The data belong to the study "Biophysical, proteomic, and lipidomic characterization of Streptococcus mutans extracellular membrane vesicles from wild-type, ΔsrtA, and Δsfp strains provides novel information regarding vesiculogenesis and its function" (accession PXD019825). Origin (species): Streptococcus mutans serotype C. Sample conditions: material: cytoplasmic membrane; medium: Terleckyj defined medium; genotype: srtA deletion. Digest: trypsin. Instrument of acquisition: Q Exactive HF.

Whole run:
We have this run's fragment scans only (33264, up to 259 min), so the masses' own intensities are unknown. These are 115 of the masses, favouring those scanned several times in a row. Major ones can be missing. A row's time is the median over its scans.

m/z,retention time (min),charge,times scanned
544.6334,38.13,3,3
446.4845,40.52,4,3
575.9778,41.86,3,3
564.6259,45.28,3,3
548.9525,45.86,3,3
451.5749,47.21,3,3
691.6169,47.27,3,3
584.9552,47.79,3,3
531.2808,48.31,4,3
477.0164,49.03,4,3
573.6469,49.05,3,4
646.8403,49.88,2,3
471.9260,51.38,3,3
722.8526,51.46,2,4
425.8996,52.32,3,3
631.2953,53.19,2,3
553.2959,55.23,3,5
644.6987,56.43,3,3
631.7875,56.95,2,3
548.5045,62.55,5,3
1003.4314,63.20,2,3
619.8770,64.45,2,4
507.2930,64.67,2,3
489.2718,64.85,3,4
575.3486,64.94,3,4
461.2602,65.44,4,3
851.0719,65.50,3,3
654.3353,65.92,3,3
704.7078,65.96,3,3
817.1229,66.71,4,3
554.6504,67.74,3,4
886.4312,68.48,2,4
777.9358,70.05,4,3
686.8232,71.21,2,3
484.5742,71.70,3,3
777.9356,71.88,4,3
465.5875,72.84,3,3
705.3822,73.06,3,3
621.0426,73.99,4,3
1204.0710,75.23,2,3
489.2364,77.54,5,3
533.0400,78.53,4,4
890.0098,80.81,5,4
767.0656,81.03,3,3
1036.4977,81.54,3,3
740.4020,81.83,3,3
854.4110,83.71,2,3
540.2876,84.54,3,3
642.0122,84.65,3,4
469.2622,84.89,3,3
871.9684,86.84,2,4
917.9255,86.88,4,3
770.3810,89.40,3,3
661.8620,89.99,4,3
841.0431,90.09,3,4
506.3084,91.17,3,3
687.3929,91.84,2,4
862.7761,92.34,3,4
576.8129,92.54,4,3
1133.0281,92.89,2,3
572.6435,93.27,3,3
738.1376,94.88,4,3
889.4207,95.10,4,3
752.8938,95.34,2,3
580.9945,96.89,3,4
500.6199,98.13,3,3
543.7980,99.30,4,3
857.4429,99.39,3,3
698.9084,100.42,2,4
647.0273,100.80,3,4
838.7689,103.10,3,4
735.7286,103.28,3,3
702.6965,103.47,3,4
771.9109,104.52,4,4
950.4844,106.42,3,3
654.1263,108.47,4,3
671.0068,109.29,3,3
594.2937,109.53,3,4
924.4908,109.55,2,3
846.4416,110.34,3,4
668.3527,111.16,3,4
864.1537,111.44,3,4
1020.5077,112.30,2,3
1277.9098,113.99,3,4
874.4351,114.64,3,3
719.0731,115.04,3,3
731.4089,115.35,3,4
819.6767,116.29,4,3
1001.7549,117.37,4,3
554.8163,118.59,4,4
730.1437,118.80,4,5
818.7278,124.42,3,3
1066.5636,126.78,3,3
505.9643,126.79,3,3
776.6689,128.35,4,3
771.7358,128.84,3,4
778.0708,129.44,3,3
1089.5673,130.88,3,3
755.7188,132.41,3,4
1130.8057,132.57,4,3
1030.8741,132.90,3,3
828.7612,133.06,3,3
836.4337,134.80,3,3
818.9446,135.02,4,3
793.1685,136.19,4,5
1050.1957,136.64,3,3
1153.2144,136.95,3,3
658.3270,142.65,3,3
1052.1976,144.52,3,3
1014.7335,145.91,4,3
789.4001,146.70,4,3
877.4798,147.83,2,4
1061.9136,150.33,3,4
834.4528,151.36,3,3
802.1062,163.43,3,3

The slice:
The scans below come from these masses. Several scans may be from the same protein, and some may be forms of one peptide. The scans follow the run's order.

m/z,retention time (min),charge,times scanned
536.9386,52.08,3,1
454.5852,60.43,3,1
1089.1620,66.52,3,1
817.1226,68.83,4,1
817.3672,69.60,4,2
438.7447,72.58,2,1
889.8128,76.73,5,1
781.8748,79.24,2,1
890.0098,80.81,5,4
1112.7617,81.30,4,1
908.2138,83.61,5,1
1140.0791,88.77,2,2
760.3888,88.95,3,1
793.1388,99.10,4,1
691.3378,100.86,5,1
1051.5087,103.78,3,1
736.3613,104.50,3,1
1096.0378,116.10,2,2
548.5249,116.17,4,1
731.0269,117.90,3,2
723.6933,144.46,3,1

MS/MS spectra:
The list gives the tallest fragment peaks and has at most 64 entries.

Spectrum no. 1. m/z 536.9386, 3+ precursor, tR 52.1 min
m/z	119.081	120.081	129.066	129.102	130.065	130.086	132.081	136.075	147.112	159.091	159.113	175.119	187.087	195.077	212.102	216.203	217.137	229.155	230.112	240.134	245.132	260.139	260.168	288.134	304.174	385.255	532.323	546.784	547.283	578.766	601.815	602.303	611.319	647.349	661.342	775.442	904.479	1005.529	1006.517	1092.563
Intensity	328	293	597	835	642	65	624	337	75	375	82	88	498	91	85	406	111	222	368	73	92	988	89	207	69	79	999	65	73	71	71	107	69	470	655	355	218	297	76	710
Assignments: y2 +PL 229.155, y3 +R 385.255, y4 +F 532.323, y5 +D 647.349, y6 +K 775.442, y7 +E 904.479, y8 +T 1005.529, y9 +S 1092.563, y9++ 546.784, y11++ +TQ 661.342, b2 +TW 288.134, y10-H2O++ 601.815, y10-NH3++ 602.303, a2 260.139, internal TQ-H2O 212.102, internal TQ 230.112, internal FR 304.174, imm F 120.081, imm W 159.091, y9++ 13C 547.283
Assignment: TWTQSTEKDFRPL, very high
Source protein: Glucosyltransferase-I (gtfB, P08987) (or a close relative)

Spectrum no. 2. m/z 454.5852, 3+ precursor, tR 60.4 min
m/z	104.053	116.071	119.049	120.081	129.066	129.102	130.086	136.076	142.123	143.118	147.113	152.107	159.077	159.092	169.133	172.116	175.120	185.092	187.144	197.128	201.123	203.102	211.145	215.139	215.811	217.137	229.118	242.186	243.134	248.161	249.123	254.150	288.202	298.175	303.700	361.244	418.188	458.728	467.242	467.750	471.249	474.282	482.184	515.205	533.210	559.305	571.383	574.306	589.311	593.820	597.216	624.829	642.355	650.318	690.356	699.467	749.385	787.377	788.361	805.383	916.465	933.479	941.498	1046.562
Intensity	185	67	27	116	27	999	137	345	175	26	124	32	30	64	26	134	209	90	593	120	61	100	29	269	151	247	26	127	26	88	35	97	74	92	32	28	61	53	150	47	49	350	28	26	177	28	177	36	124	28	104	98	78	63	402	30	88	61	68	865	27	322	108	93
Assignments: y1 +R 175.120, y2 +L 288.202, y3 +W 474.282, y4 +D 589.311, y5 +T 690.356, y6 +N(deam) 805.383, y7 +K 933.479, y7++ 467.242, y8 +L 1046.562, y9++ +T 574.306, y10++ +T 624.829, b2 +IT 215.139, y6-H2O 787.377, y6-NH3 788.361, y7-NH3++ 458.728, b2-H2O 197.128, b3-H2O 298.175, a2 187.144, internal TT-H2O 185.092, internal TT 203.102, internal LK 242.186, imm W 159.092
Assignment: ITTLKN(deam)TDWLR, very high
Source protein: Glucosyltransferase-I (gtfB, P08987)

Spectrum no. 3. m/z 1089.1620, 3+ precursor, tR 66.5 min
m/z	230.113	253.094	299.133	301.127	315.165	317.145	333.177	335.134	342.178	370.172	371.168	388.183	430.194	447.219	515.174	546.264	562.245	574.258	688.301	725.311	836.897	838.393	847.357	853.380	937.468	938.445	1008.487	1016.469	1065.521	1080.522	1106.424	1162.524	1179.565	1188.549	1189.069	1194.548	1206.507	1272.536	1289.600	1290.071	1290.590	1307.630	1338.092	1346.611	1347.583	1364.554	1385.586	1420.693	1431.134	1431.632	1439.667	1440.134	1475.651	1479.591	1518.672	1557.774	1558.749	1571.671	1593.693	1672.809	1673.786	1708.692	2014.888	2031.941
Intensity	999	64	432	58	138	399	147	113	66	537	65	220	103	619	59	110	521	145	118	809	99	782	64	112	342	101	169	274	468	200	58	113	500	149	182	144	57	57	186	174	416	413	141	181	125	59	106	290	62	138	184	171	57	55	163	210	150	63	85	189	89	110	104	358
Assignments: y3 +EGK 333.177, y4 +N 447.219, y5 +D 562.245, y6 +Y 725.311, y7 +L 838.393, y8 +V 937.468, y9 +A 1008.487, y10 +G 1065.521, y11 +N 1179.565, y12 +Q 1307.630, y13 +L 1420.693, y14 +H 1557.774, y15 +D 1672.809, y15++ 836.897, y18 +PFD 2031.941, y18++ 1016.469, y19++ +K 1080.522, y21++ +SE 1188.549, y23++ +SD 1289.600, y24++ +N 1346.611, y25++ +W 1439.667, y27++ +SA 1518.672, b2 +TQ 230.113, b3 +S 317.145, b4 +A 388.183, b5 +W 574.258, b6 +N 688.301, b10 1106.424, b14 1593.693, b15 +D 1708.692, y3-H2O 315.165, y4-NH3 430.194, y11-NH3 1162.524, y12-NH3 1290.590, y18-NH3 2014.888, y24-NH3++ 1338.092, y25-NH3++ 1431.134, b3-H2O 299.133, b4-H2O 370.172, a5 546.264, internal DH 253.094, internal WN 301.127, internal NGAV 342.178, internal QNGA 371.168, y25-NH3++ 13C 1431.632
Assignment: TQSAWNSDSEKPFDDHLQNGAVLYDNEGK, very high
Source protein: Glucosyltransferase-I (gtfB, P08987)

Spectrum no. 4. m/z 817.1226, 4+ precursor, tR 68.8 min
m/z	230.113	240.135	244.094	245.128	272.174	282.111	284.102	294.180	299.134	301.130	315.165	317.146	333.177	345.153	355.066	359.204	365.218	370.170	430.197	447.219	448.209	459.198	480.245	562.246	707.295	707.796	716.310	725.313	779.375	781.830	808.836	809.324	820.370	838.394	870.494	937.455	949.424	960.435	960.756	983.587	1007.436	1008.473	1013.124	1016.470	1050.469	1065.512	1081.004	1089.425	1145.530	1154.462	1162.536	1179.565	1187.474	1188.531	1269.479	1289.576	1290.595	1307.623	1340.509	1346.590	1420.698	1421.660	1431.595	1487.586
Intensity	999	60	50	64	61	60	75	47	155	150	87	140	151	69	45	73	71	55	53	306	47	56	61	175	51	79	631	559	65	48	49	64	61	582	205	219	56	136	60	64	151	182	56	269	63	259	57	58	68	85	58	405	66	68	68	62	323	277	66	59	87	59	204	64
The same neutral mass as scan 3, in a different charge state, but 2 min later. Shared peaks include that scan's y8, y10, y11, y12, y13, y18++, y23++ and y24++.
Assignments: y3 +EGK 333.177, y4 +N 447.219, y5 +D 562.246, y6 +Y 725.313, y7 +L 838.394, y8 +V 937.455, y10 +GA 1065.512, y11 +N 1179.565, y12 +Q 1307.623, y13 +L 1420.698, y14++ +H 779.375, y18++ 1016.470, y23++ 1289.576, y24++ +N 1346.590, b2 +TQ 230.113, b3 +S 317.146, y3-H2O 315.165, y4-NH3 430.197, y6-H2O 707.295, y7-H2O 820.370, y11-NH3 1162.536, y12-NH3 1290.595, b3-H2O 299.134, b4-H2O 370.170, b10-NH3 1089.425, internal NE 244.094, internal PF 245.128, internal WN 301.130, internal SAW 345.153, internal SAWN 459.198
Assignment: TQSAWNSDSEKPFDDHLQNGAVLYDNEGK, very high
Source protein: Glucosyltransferase-I (gtfB, P08987)

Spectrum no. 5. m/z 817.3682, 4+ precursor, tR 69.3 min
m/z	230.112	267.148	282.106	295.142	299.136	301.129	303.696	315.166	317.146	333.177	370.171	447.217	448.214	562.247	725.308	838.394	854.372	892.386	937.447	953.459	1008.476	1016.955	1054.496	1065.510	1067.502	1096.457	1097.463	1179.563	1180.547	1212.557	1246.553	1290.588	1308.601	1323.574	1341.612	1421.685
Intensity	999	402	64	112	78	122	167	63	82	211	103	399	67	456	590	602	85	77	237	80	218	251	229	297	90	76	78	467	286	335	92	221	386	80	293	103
Relative to scan 3, this peptide measures about 0.98 Da heavier. Shared peaks include that scan's b3, y3, y4, y5, y6, y7, y8 and y10. Moved by the same mass, divided by the ion's charge: scan 3's y11 to 1180.547, y12 to 1308.601, y13 to 1421.685, y18++ to 1016.955.
Assignments: y3 +EGK 333.177, y4 +N 447.217, y5 +D 562.247, y6 +Y 725.308, y7 +L 838.394, y8 +V 937.447, y10 +GA 1065.510, y11 +N(deam) 1180.547, y12 +Q 1308.601, y13 +L 1421.685, y18++ 1016.955, y22++ 1246.553, b2 +TQ 230.112, b3 +S 317.146, y3-H2O 315.166, y12-H2O 1290.588, b3-H2O 299.136, b4-H2O 370.171, internal WN 301.129
Assignment: TQSAWNSDSEKPFDDHLQN(deam)GAVLYDNEGK, high; TQSAWNSDSEKPFDDHLQ(deam)NGAVLYDNEGK, very low
The peaks do not settle the modification site.
Source protein: Glucosyltransferase-I (gtfB, P08987)

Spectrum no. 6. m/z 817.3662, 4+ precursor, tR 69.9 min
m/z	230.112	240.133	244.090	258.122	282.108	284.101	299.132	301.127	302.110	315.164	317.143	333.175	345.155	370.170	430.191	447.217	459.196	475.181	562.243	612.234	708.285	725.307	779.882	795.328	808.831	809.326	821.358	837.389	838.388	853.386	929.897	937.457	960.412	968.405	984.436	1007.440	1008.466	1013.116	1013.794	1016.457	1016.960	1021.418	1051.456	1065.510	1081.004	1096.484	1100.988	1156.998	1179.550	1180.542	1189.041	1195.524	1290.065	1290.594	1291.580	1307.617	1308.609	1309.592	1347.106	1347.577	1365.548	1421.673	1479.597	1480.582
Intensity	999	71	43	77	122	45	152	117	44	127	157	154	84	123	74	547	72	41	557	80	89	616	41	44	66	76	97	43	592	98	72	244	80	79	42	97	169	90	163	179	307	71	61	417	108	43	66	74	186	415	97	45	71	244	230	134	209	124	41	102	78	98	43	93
The same precursor as scan 5. Recurring here: scan 5's y6, y7, y8, y10, y11, y12, y13 and y18++.
Assignments: y3 +EGK 333.175, y4 +N 447.217, y5 +D 562.243, y6 +Y 725.307, y7 +L 838.388, y8 +V 937.457, y10 +GA 1065.510, y11 +N(deam) 1180.542, y12 +Q 1308.609, y13 +L 1421.673, y14++ +H 779.882, y15++ +D 837.389, y18++ +PFD 1016.960, y19++ +K 1081.004, y21++ +SE 1189.041, y23++ +SD 1290.065, y24++ +N 1347.106, y25+++ +W 960.412, y27+++ +SA 1013.116, b2 +TQ 230.112, b3 +S 317.143, y3-H2O 315.164, y4-NH3 430.191, y6-NH3 708.285, y7-NH3 821.358, y12-H2O 1290.594, y12-NH3 1291.580, b3-H2O 299.132, b4-H2O 370.170, internal QN(deam) 244.090, internal AW 258.122, internal WN 301.127, internal SAW 345.155, internal SAWN 459.196, internal PFDD 475.181, internal PFDDH 612.234
Assignment: TQSAWNSDSEKPFDDHLQN(deam)GAVLYDNEGK, very high
Source protein: Glucosyltransferase-I (gtfB, P08987)

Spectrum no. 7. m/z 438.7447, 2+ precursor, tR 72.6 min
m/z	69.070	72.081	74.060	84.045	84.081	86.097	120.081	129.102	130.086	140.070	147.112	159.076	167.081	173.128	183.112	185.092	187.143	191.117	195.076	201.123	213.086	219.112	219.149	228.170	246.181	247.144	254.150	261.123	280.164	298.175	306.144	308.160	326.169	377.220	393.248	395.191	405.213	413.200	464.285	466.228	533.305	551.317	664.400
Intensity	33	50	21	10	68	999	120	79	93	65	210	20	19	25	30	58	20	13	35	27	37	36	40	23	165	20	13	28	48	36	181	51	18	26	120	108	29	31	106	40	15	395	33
Assignments: y1 +K 147.112, y2 +V 246.181, y3 +F 393.248, y4 +A 464.285, y5 +S 551.317, y6 +I 664.400, b2 +(pyro)-QT 213.086, b3 +I 326.169, b4 +S 413.200, y1-H2O 129.102, y1-NH3 130.086, y2-H2O 228.170, y5-H2O 533.305, b2-H2O 195.076, b3-H2O 308.160, b4-H2O 395.191, b5-H2O 466.228, a1 84.045, a2 185.092, a3 298.175, internal SA 159.076, internal IS-CO 173.128, internal IS-H2O 183.112, internal AF-CO 191.117, internal IS 201.123, internal AF 219.112, internal FV-CO 219.149, internal FV 247.144, internal SAF 306.144, internal SAFV 405.213, imm V 72.081, imm T 74.060, imm K-NH3 84.081, imm L/I 86.097, imm F 120.081
Assignment: (pyro)-QTISAFVK, very high
Source protein: Glucosyltransferase-I (gtfB, P08987) (or a close relative)

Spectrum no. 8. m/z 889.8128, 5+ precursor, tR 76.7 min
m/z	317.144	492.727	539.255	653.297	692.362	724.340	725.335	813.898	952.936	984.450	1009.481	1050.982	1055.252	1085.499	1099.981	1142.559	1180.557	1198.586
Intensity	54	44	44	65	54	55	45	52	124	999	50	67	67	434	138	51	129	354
Assignments: y4 539.255, y5 +N 653.297, y6 +A 724.340, y8 +PY 984.450, y8++ 492.727, y9 +T 1085.499, y10 +L 1198.586, y12++ +GK 692.362, y14++ +NE 813.898, y16++ +YD 952.936, y17++ +L 1009.481, b3 +TQS 317.144, y10-H2O 1180.557
Assignment: TQSAWNSDSEKPFDDHLQNGAVLYDNEGKLTPYANSNYR, high
Source protein: Glucosyltransferase-I (gtfB, P08987)

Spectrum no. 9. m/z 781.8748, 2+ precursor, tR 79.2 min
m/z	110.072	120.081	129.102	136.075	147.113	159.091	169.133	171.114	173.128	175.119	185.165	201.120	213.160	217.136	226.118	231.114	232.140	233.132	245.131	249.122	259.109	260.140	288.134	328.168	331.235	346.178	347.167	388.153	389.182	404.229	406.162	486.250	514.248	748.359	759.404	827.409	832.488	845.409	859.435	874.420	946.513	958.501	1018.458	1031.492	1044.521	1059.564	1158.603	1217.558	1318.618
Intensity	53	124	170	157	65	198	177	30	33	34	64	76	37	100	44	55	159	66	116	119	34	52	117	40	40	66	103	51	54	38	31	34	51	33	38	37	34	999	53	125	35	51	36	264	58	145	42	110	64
Assignments: y1 +R 175.119, y3 +TQ 404.229, y6 +SQE 748.359, y7 +P 845.409, y8 +W 1031.492, y9 +W 1217.558, y10 +T 1318.618, b2 +LM 245.131, b3 +T 346.178, y7-H2O 827.409, b3-H2O 328.168, b4-H2O 514.248, a2 217.136, internal TW-CO 260.140, internal TW 288.134, imm W 159.091
Assignment: LMTWWPSQETQR, very high
Source protein: Glucosyltransferase-I (gtfB, P08987)

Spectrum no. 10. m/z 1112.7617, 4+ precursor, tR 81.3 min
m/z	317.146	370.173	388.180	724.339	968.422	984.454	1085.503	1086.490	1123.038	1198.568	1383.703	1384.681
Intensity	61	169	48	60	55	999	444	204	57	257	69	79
Assignments: y6 724.339, y8 +PY 984.454, y9 +T 1085.503, y12 +GKL 1383.703, b3 +TQS 317.146, b4 +A 388.180, b4-H2O 370.173
Assignment: TQSAWNSDSEKPFDDHLQN(deam)GAVLYDNEGKLTPYANSNYR selected as M+2, low; TQSAWN(deam)SDSEKPFDDHLQNGAVLYDNEGKLTPYANSNYR selected as M+2, very low; TQSAWNSDSEKPFDDHLQNGAVLYDNEGKLTPYANSNYR selected as M+3, very low
A deamidated peptide is hard to tell from a heavier isotope of the unmodified one.
Source protein: Glucosyltransferase-I (gtfB, P08987), if the peptide is right

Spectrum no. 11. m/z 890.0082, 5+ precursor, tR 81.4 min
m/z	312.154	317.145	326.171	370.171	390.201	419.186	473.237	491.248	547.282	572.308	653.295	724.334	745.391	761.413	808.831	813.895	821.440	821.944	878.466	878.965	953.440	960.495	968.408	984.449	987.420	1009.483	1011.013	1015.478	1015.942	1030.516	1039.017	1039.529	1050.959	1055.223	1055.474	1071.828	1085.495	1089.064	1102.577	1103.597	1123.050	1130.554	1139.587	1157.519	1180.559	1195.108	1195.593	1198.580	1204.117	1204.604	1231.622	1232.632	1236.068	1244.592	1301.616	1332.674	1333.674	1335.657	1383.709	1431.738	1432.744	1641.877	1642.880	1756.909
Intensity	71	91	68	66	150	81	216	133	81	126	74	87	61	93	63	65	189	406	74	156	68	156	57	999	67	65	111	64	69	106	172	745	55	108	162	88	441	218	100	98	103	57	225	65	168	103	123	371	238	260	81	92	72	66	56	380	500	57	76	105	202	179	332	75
Compared with scan 8, the neutral mass is about 0.98 Da heavier. Shared peaks include that scan's b3, y5, y6, y8, y9, y10, y14++ and y17++.
Assignments: y5 653.295, y6 +A 724.334, y8 +PY 984.449, y9 +T 1085.495, y10 +L 1198.580, y12 +GK 1383.709, y14++ +NE 813.895, y17++ +LYD 1009.483, y20++ +GAV 1123.050, y21++ +N(deam) 1180.559, y22++ +Q 1244.592, b3 +TQS 317.145, y22-NH3++ 1236.068, b4-H2O 370.171, internal VLYD 491.248
Assignment: TQSAWNSDSEKPFDDHLQN(deam)GAVLYDNEGKLTPYANSNYR, high
Source protein: Glucosyltransferase-I (gtfB, P08987)

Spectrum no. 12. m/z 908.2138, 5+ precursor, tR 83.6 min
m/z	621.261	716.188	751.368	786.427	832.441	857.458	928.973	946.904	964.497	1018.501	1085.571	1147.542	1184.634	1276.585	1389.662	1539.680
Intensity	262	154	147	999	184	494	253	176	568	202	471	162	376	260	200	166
Assignments: y5 621.261, b14++ 751.368, b17++ +ILE 928.973, b18++ +A 964.497, b11-NH3 1147.542
Assignment: GIHKNDKAANDHLSILEAWSDNDTPYLHDDGDNMINMDNK, low
Source protein: Glucosyltransferase-I (gtfB, P08987), if the peptide is right

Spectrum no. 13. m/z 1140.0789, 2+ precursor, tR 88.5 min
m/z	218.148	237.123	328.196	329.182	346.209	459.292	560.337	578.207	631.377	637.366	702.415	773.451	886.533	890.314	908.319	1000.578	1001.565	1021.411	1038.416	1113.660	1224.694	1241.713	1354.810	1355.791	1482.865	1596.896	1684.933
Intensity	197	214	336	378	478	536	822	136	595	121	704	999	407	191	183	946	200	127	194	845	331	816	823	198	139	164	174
Assignments: y2 +AK 218.148, y3 +Q 346.209, y4 +I 459.292, y5 +T 560.337, y6 +A 631.377, y7 +A 702.415, y8 +A 773.451, y9 +I 886.533, y10 +N 1000.578, y11 +L 1113.660, y12 +Q 1241.713, y13 +L 1354.810, y14 +Q 1482.865, y15 +N 1596.896, y3-H2O 328.196, y3-NH3 329.182, y12-NH3 1224.694, b5-H2O 578.207, b8-NH3 908.319, b9-NH3 1021.411, a2 237.123
Assignment: TYDDTSNQLQLNIAAATIQAK, very high
Source protein: Glucosyltransferase-I (gtfB, P08987)

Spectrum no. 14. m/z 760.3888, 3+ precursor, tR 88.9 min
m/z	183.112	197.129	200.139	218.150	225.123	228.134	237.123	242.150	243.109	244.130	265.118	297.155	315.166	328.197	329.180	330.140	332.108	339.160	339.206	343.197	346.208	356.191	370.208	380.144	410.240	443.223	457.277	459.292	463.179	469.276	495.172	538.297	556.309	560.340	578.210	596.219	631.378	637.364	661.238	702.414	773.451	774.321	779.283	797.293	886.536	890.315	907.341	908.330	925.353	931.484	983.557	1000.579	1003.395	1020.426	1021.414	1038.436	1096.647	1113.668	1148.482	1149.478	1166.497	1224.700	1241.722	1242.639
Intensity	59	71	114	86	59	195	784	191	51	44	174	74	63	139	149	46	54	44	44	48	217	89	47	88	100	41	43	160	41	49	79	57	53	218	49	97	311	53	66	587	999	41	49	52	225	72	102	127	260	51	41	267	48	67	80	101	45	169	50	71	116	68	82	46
Same neutral mass as scan 13, at another charge and at about the same time. Recurring here: that scan's y5, y6, y7, y8, y9, y10, y11 and y12.
Assignments: y2 +AK 218.150, y3 +Q 346.208, y4 +I 459.292, y5 +T 560.340, y6 +A 631.378, y7 +A 702.414, y8 +A 773.451, y9 +I 886.536, y10 +N 1000.579, y11 +L 1113.668, y12 +Q 1241.722, b2 +TY 265.118, b3 +D 380.144, b4 +D 495.172, b5 +T 596.219, b7 +SN 797.293, b8 +Q 925.353, b9 +L 1038.436, b10 +Q 1166.497, y2-H2O 200.139, y3-H2O 328.197, y3-NH3 329.180, y7-NH3++ 343.197, y10-NH3 983.557, y12-NH3 1224.700, b5-H2O 578.210, b7-H2O 779.283, b8-H2O 907.341, b8-NH3 908.330, b9-H2O 1020.426, b9-NH3 1021.414, b10-H2O 1148.482, b10-NH3 1149.478, a2 237.123, internal LN 228.134, internal QL 242.150, internal NQ 243.109, internal AAT 244.130, internal AAAT 315.166, internal SNQ 330.140, internal DDT 332.108, internal NQL 356.191, internal QLQ 370.208, internal SNQL 443.223, internal LQLN 469.276
Assignment: TYDDTSNQLQLNIAAATIQAK, very high
Source protein: Glucosyltransferase-I (gtfB, P08987)

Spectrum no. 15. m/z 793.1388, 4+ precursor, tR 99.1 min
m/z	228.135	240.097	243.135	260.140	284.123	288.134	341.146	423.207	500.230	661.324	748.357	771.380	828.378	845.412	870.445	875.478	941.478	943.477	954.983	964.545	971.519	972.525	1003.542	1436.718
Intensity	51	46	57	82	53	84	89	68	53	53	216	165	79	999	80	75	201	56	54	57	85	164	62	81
Assignments: y5 661.324, y6 +S 748.357, y7 +P 845.412, y7++ 423.207, b2 +TW 288.134, y7-NH3 828.378, a2 260.140
Assignment: TWTQSTEKDFRPLLM(ox)TWWPSQETQR selected as M+1, low
Source protein: Glucosyltransferase-I (gtfB, P08987), if the peptide is right

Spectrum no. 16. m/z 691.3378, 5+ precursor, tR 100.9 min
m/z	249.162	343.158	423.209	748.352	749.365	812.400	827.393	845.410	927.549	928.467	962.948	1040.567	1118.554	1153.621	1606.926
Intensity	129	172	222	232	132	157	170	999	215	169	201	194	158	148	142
Assignments: y6 748.352, y7 +P 845.410, y7++ 423.209, b19++ 1118.554, y7-H2O 827.393
Assignment: DGKTWTQSTEKDFRPLLMTWWPSQETQR, low
Source protein: Glucosyltransferase-I (gtfB, P08987), if the peptide is right

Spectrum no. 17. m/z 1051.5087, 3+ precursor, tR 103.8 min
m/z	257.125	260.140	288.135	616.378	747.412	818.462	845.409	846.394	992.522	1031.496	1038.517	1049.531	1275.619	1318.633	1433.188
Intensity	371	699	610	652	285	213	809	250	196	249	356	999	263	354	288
Against scan 9, this peptide measures about 1589.77 Da heavier. Shared peaks include that scan's y7, y8 and y10.
Assignments: y7 845.409, y8 +W 1031.496, y10 +TW 1318.633, y16++ 1038.517, y23++ 1433.188, b2 +TW 288.135, a2 260.140
Assignment: TWTQSTEKDFRPLLMTWWPSQETQR, low
Source protein: Glucosyltransferase-I (gtfB, P08987), if the peptide is right

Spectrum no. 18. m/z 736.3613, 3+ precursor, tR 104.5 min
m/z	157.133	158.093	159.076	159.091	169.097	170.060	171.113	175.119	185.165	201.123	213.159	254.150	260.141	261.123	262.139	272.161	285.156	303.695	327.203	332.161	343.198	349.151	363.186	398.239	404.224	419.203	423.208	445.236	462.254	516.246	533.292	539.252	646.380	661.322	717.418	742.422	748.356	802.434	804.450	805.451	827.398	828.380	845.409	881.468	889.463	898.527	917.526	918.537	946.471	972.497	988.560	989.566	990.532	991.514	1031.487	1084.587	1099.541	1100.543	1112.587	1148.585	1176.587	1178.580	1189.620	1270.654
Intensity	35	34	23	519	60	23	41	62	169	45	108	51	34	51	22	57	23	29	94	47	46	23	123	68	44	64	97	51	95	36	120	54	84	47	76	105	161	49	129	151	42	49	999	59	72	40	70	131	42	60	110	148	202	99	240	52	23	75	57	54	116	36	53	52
Compared with scan 9, this peptide measures about 644.33 Da heavier. Shared peaks include scan 9's y1, y3, y6, y7 and y8. Shifted by that mass: that scan's b2 to 889.463 (b7 here).
Assignments: y1 +R 175.119, y3 +TQ 404.224, y5 +QE 661.322, y6 +S 748.356, y7 +P 845.409, y7++ 423.208, y8 +W 1031.487, b3 +DFR 419.203, b6 +PLL 742.422, b7 +M(ox) 889.463, b7++ 445.236, b9 +TW 1176.587, y1-NH3 158.093, y7-H2O 827.398, y7-NH3 828.380, b8-H2O 972.497, b9-CH4SO 1112.587, a9 1148.585, imm W 159.091
Assignment: DFRPLLM(ox)TWWPSQETQR, very high
Source protein: Glucosyltransferase-I (gtfB, P08987)
Another precursor seems to contribute: IVNAYGPTEATVALSALAVTDK/3 at m/z 735.40, with b2 213.159, y2 262.139, b3 327.203, y3 363.186, b4 398.239, y4 462.254, y5 533.292, y9 917.526, y10 988.560

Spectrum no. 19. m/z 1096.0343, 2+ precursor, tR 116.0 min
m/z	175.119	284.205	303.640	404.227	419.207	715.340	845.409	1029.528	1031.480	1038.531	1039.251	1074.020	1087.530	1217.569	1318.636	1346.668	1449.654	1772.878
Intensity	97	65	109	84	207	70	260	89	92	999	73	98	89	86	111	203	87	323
Relative to scan 18, this peptide measures about 16.01 Da lighter. Recurring here: that scan's b3, y1, y3, y7 and y8.
Assignments: y1 +R 175.119, y3 +TQ 404.227, y7 845.409, y8 +W 1031.480, y9 +W 1217.569, y10 +T 1318.636, y11 +M 1449.654, y14 +PLL 1772.878, y16++ +FR 1038.531, b3 +DFR 419.207, b10 1346.668, y16-H2O++ 1029.528, precursor-NH3++ 1087.530
Assignment: DFRPLLMTWWPSQETQR, high
Source protein: Glucosyltransferase-I (gtfB, P08987)

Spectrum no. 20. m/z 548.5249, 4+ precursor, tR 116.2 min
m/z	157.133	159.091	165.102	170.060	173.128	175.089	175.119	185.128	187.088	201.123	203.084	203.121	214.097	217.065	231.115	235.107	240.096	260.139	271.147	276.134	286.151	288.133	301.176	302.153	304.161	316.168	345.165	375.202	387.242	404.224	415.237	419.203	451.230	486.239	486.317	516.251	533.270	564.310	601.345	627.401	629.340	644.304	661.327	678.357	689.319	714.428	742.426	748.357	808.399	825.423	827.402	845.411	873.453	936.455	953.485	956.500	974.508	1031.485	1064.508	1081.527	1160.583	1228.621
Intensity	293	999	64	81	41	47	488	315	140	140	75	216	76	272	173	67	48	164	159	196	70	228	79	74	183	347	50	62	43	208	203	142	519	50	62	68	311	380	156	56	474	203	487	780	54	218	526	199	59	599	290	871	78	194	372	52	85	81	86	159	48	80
Same neutral mass as scan 19, at another charge and at about the same time. Shared peaks include that scan's b3, y1, y3, y7 and y8.
Assignments: y1 +R 175.119, y3 +TQ 404.224, y4 +E 533.270, y5 +Q 661.327, y6 +S 748.357, y7 +P 845.411, y8 +W 1031.485, b3 +DFR 419.203, b4 +P 516.251, b5 +L 629.340, b6 +L 742.426, b7 +M 873.453, b8 +T 974.508, b9 +W 1160.583, y2-NH3 286.151, y5-NH3 644.304, y7-H2O 827.402, b8-H2O 956.500, b15-NH3++ 936.455, a2 235.107, a5 601.345, a6 714.428, internal TW-CO 260.139, internal TW 288.133, imm W 159.091
Assignment: DFRPLLMTWWPSQETQR, very high
Source protein: Glucosyltransferase-I (gtfB, P08987)
Another precursor seems to contribute: LAMVFQQFNLFER/3 at m/z 548.28, with b2 185.128, y2 304.161, b3 316.168, b4 415.237, y3 451.230, y4 564.310, y5 678.357, y6 825.423, y7 953.485

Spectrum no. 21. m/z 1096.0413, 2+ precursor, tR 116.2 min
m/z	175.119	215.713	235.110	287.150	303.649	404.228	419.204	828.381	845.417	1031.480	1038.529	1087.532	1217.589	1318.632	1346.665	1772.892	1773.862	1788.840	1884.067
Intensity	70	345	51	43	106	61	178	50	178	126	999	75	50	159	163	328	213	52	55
The same neutral mass as scan 20, in a different charge state and at about the same time. Recurring here: that scan's b3, y1, y3, y7 and y8.
Assignments: y1 +R 175.119, y3 +TQ 404.228, y7 845.417, y8 +W 1031.480, y9 +W 1217.589, y10 +T 1318.632, y14 1772.892, y16++ +FR 1038.529, b3 +DFR 419.204, b10 1346.665, y7-NH3 828.381, a2 235.110, precursor-NH3++ 1087.532
Assignment: DFRPLLMTWWPSQETQR, very high
Source protein: Glucosyltransferase-I (gtfB, P08987)

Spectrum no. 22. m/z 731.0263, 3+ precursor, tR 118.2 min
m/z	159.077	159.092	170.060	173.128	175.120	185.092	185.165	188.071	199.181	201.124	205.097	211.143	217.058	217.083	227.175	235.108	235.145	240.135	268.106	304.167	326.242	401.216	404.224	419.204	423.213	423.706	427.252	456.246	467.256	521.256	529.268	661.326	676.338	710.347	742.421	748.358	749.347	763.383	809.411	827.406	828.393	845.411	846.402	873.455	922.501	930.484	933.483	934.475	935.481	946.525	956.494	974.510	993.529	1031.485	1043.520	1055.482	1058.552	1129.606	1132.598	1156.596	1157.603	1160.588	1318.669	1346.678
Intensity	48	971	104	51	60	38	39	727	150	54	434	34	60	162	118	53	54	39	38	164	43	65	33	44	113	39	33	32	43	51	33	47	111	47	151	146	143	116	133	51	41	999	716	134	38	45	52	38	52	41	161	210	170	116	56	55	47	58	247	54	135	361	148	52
The same neutral mass as scan 19, at another charge, but 2 min later. Recurring here: that scan's b3, b10, y1, y3, y7 and y8.
Assignments: y1 +R 175.120, y3 +TQ 404.224, y5 +QE 661.326, y6 +S 748.358, y7 +P 845.411, y7++ 423.213, y8 +W 1031.485, b3 +DFR 419.204, b6 +PLL 742.421, b7 +M 873.455, b8 +T 974.510, b9 +W 1160.588, b10 +W 1346.678, y7-H2O 827.406, y7-NH3 828.393, b8-H2O 956.494, a2 235.108, a9 1132.598, a10 1318.669, internal PS 185.092, internal LL-CO 199.181, internal PL 211.143, internal LL 227.175, imm W 159.092
Assignment: DFRPLLMTWWPSQETQR, high
Source protein: Glucosyltransferase-I (gtfB, P08987)

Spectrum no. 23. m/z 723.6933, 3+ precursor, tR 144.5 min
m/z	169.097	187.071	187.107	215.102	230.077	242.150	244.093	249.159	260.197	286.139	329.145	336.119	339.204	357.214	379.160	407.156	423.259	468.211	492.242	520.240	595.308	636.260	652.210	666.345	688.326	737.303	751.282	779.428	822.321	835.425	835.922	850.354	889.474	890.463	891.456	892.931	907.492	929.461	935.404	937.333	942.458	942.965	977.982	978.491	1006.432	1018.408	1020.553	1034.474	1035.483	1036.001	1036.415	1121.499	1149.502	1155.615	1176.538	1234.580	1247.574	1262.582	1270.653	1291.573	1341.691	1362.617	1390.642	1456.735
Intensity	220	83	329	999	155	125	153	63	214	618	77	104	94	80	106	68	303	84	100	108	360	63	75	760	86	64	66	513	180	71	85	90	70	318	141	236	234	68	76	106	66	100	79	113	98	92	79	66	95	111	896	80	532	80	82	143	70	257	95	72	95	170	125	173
Assignments: y2 +LK 260.197, y3 +Y 423.259, y5 +GD 595.308, y6 +A 666.345, y7 +I 779.428, y8 +Q 907.492, y11 +D(na)LL 1270.653, y12 +A 1341.691, y13 +D 1456.735, y15++ +NV 835.425, y16++ +D 892.931, y17++ +V 942.458, y18++ +A 977.982, b2 +VD 215.102, b3 +A 286.139, b10 1036.415, b11 +L 1149.502, b12 +L 1262.582, b13 +Q 1390.642, y8-H2O 889.474, y8-NH3 890.463, b10-H2O 1018.408, a2 187.107, a11 1121.499, internal DA 187.071, internal DN 230.077, internal LQ 242.150, internal AGD 244.093, internal VDN 329.145, internal GDY 336.119, internal AGDY 407.156, internal D(na)LLQ 492.242, y15++ 13C 835.922, y17++ 13C 942.965, y18++ 13C 978.491
Assignment: VDAVDNVDADLLQIAGDYLK and a sodium ion in place of a proton (+21.982 Da), position not fixed by the fragments, high
Source protein: Glucosyltransferase-I (gtfB, P08987) (or a close relative)

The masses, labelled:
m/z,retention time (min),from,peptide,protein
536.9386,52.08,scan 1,TWTQSTEKDFRPL,gtfB (or a close relative)
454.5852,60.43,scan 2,ITTLKN(deam)TDWLR,gtfB
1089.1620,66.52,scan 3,TQSAWNSDSEKPFDDHLQNGAVLYDNEGK,gtfB
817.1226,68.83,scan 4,TQSAWNSDSEKPFDDHLQNGAVLYDNEGK,gtfB
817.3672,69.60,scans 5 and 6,TQSAWNSDSEKPFDDHLQN(deam)GAVLYDNEGK,gtfB
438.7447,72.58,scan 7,(pyro)-QTISAFVK,gtfB (or a close relative)
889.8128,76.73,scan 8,TQSAWNSDSEKPFDDHLQNGAVLYDNEGKLTPYANSNYR,gtfB
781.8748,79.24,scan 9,LMTWWPSQETQR,gtfB
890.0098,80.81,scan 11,TQSAWNSDSEKPFDDHLQN(deam)GAVLYDNEGKLTPYANSNYR,gtfB
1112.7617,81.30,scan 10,TQSAWNSDSEKPFDDHLQN(deam)GAVLYDNEGKLTPYANSNYR selected as M+2 (only a guess),"gtfB, if the peptide is right"
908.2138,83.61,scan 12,GIHKNDKAANDHLSILEAWSDNDTPYLHDDGDNMINMDNK (uncertain),"gtfB, if the peptide is right"
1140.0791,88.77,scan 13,TYDDTSNQLQLNIAAATIQAK,gtfB
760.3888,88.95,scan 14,TYDDTSNQLQLNIAAATIQAK,gtfB
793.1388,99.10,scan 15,TWTQSTEKDFRPLLM(ox)TWWPSQETQR selected as M+1 (uncertain),"gtfB, if the peptide is right"
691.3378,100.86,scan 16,DGKTWTQSTEKDFRPLLMTWWPSQETQR (uncertain),"gtfB, if the peptide is right"
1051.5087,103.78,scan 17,TWTQSTEKDFRPLLMTWWPSQETQR (uncertain),"gtfB, if the peptide is right"
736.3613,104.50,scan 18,DFRPLLM(ox)TWWPSQETQR,gtfB
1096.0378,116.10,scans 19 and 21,DFRPLLMTWWPSQETQR,gtfB
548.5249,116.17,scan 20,DFRPLLMTWWPSQETQR,gtfB
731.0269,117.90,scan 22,DFRPLLMTWWPSQETQR,gtfB
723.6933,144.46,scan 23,VDAVDNVDADLLQIAGDYLK + a sodium ion in place of a proton (+21.982 Da) (site open),gtfB (or a close relative)

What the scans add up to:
- Scans 1, 2, 3, 4, 5, 6, 7, 8, 9, 11, 13, 14, 18, 19, 20, 21, 22 and 23: 9 peptides of Glucosyltransferase-I (gtfB, P08987). These scans cover residues 257-281, 296-316, 321-378 and 450-469 of its 1476 residues. 3 of the peptides could also come from a close relative. Scans 10, 12, 15, 16 and 17 may belong here too.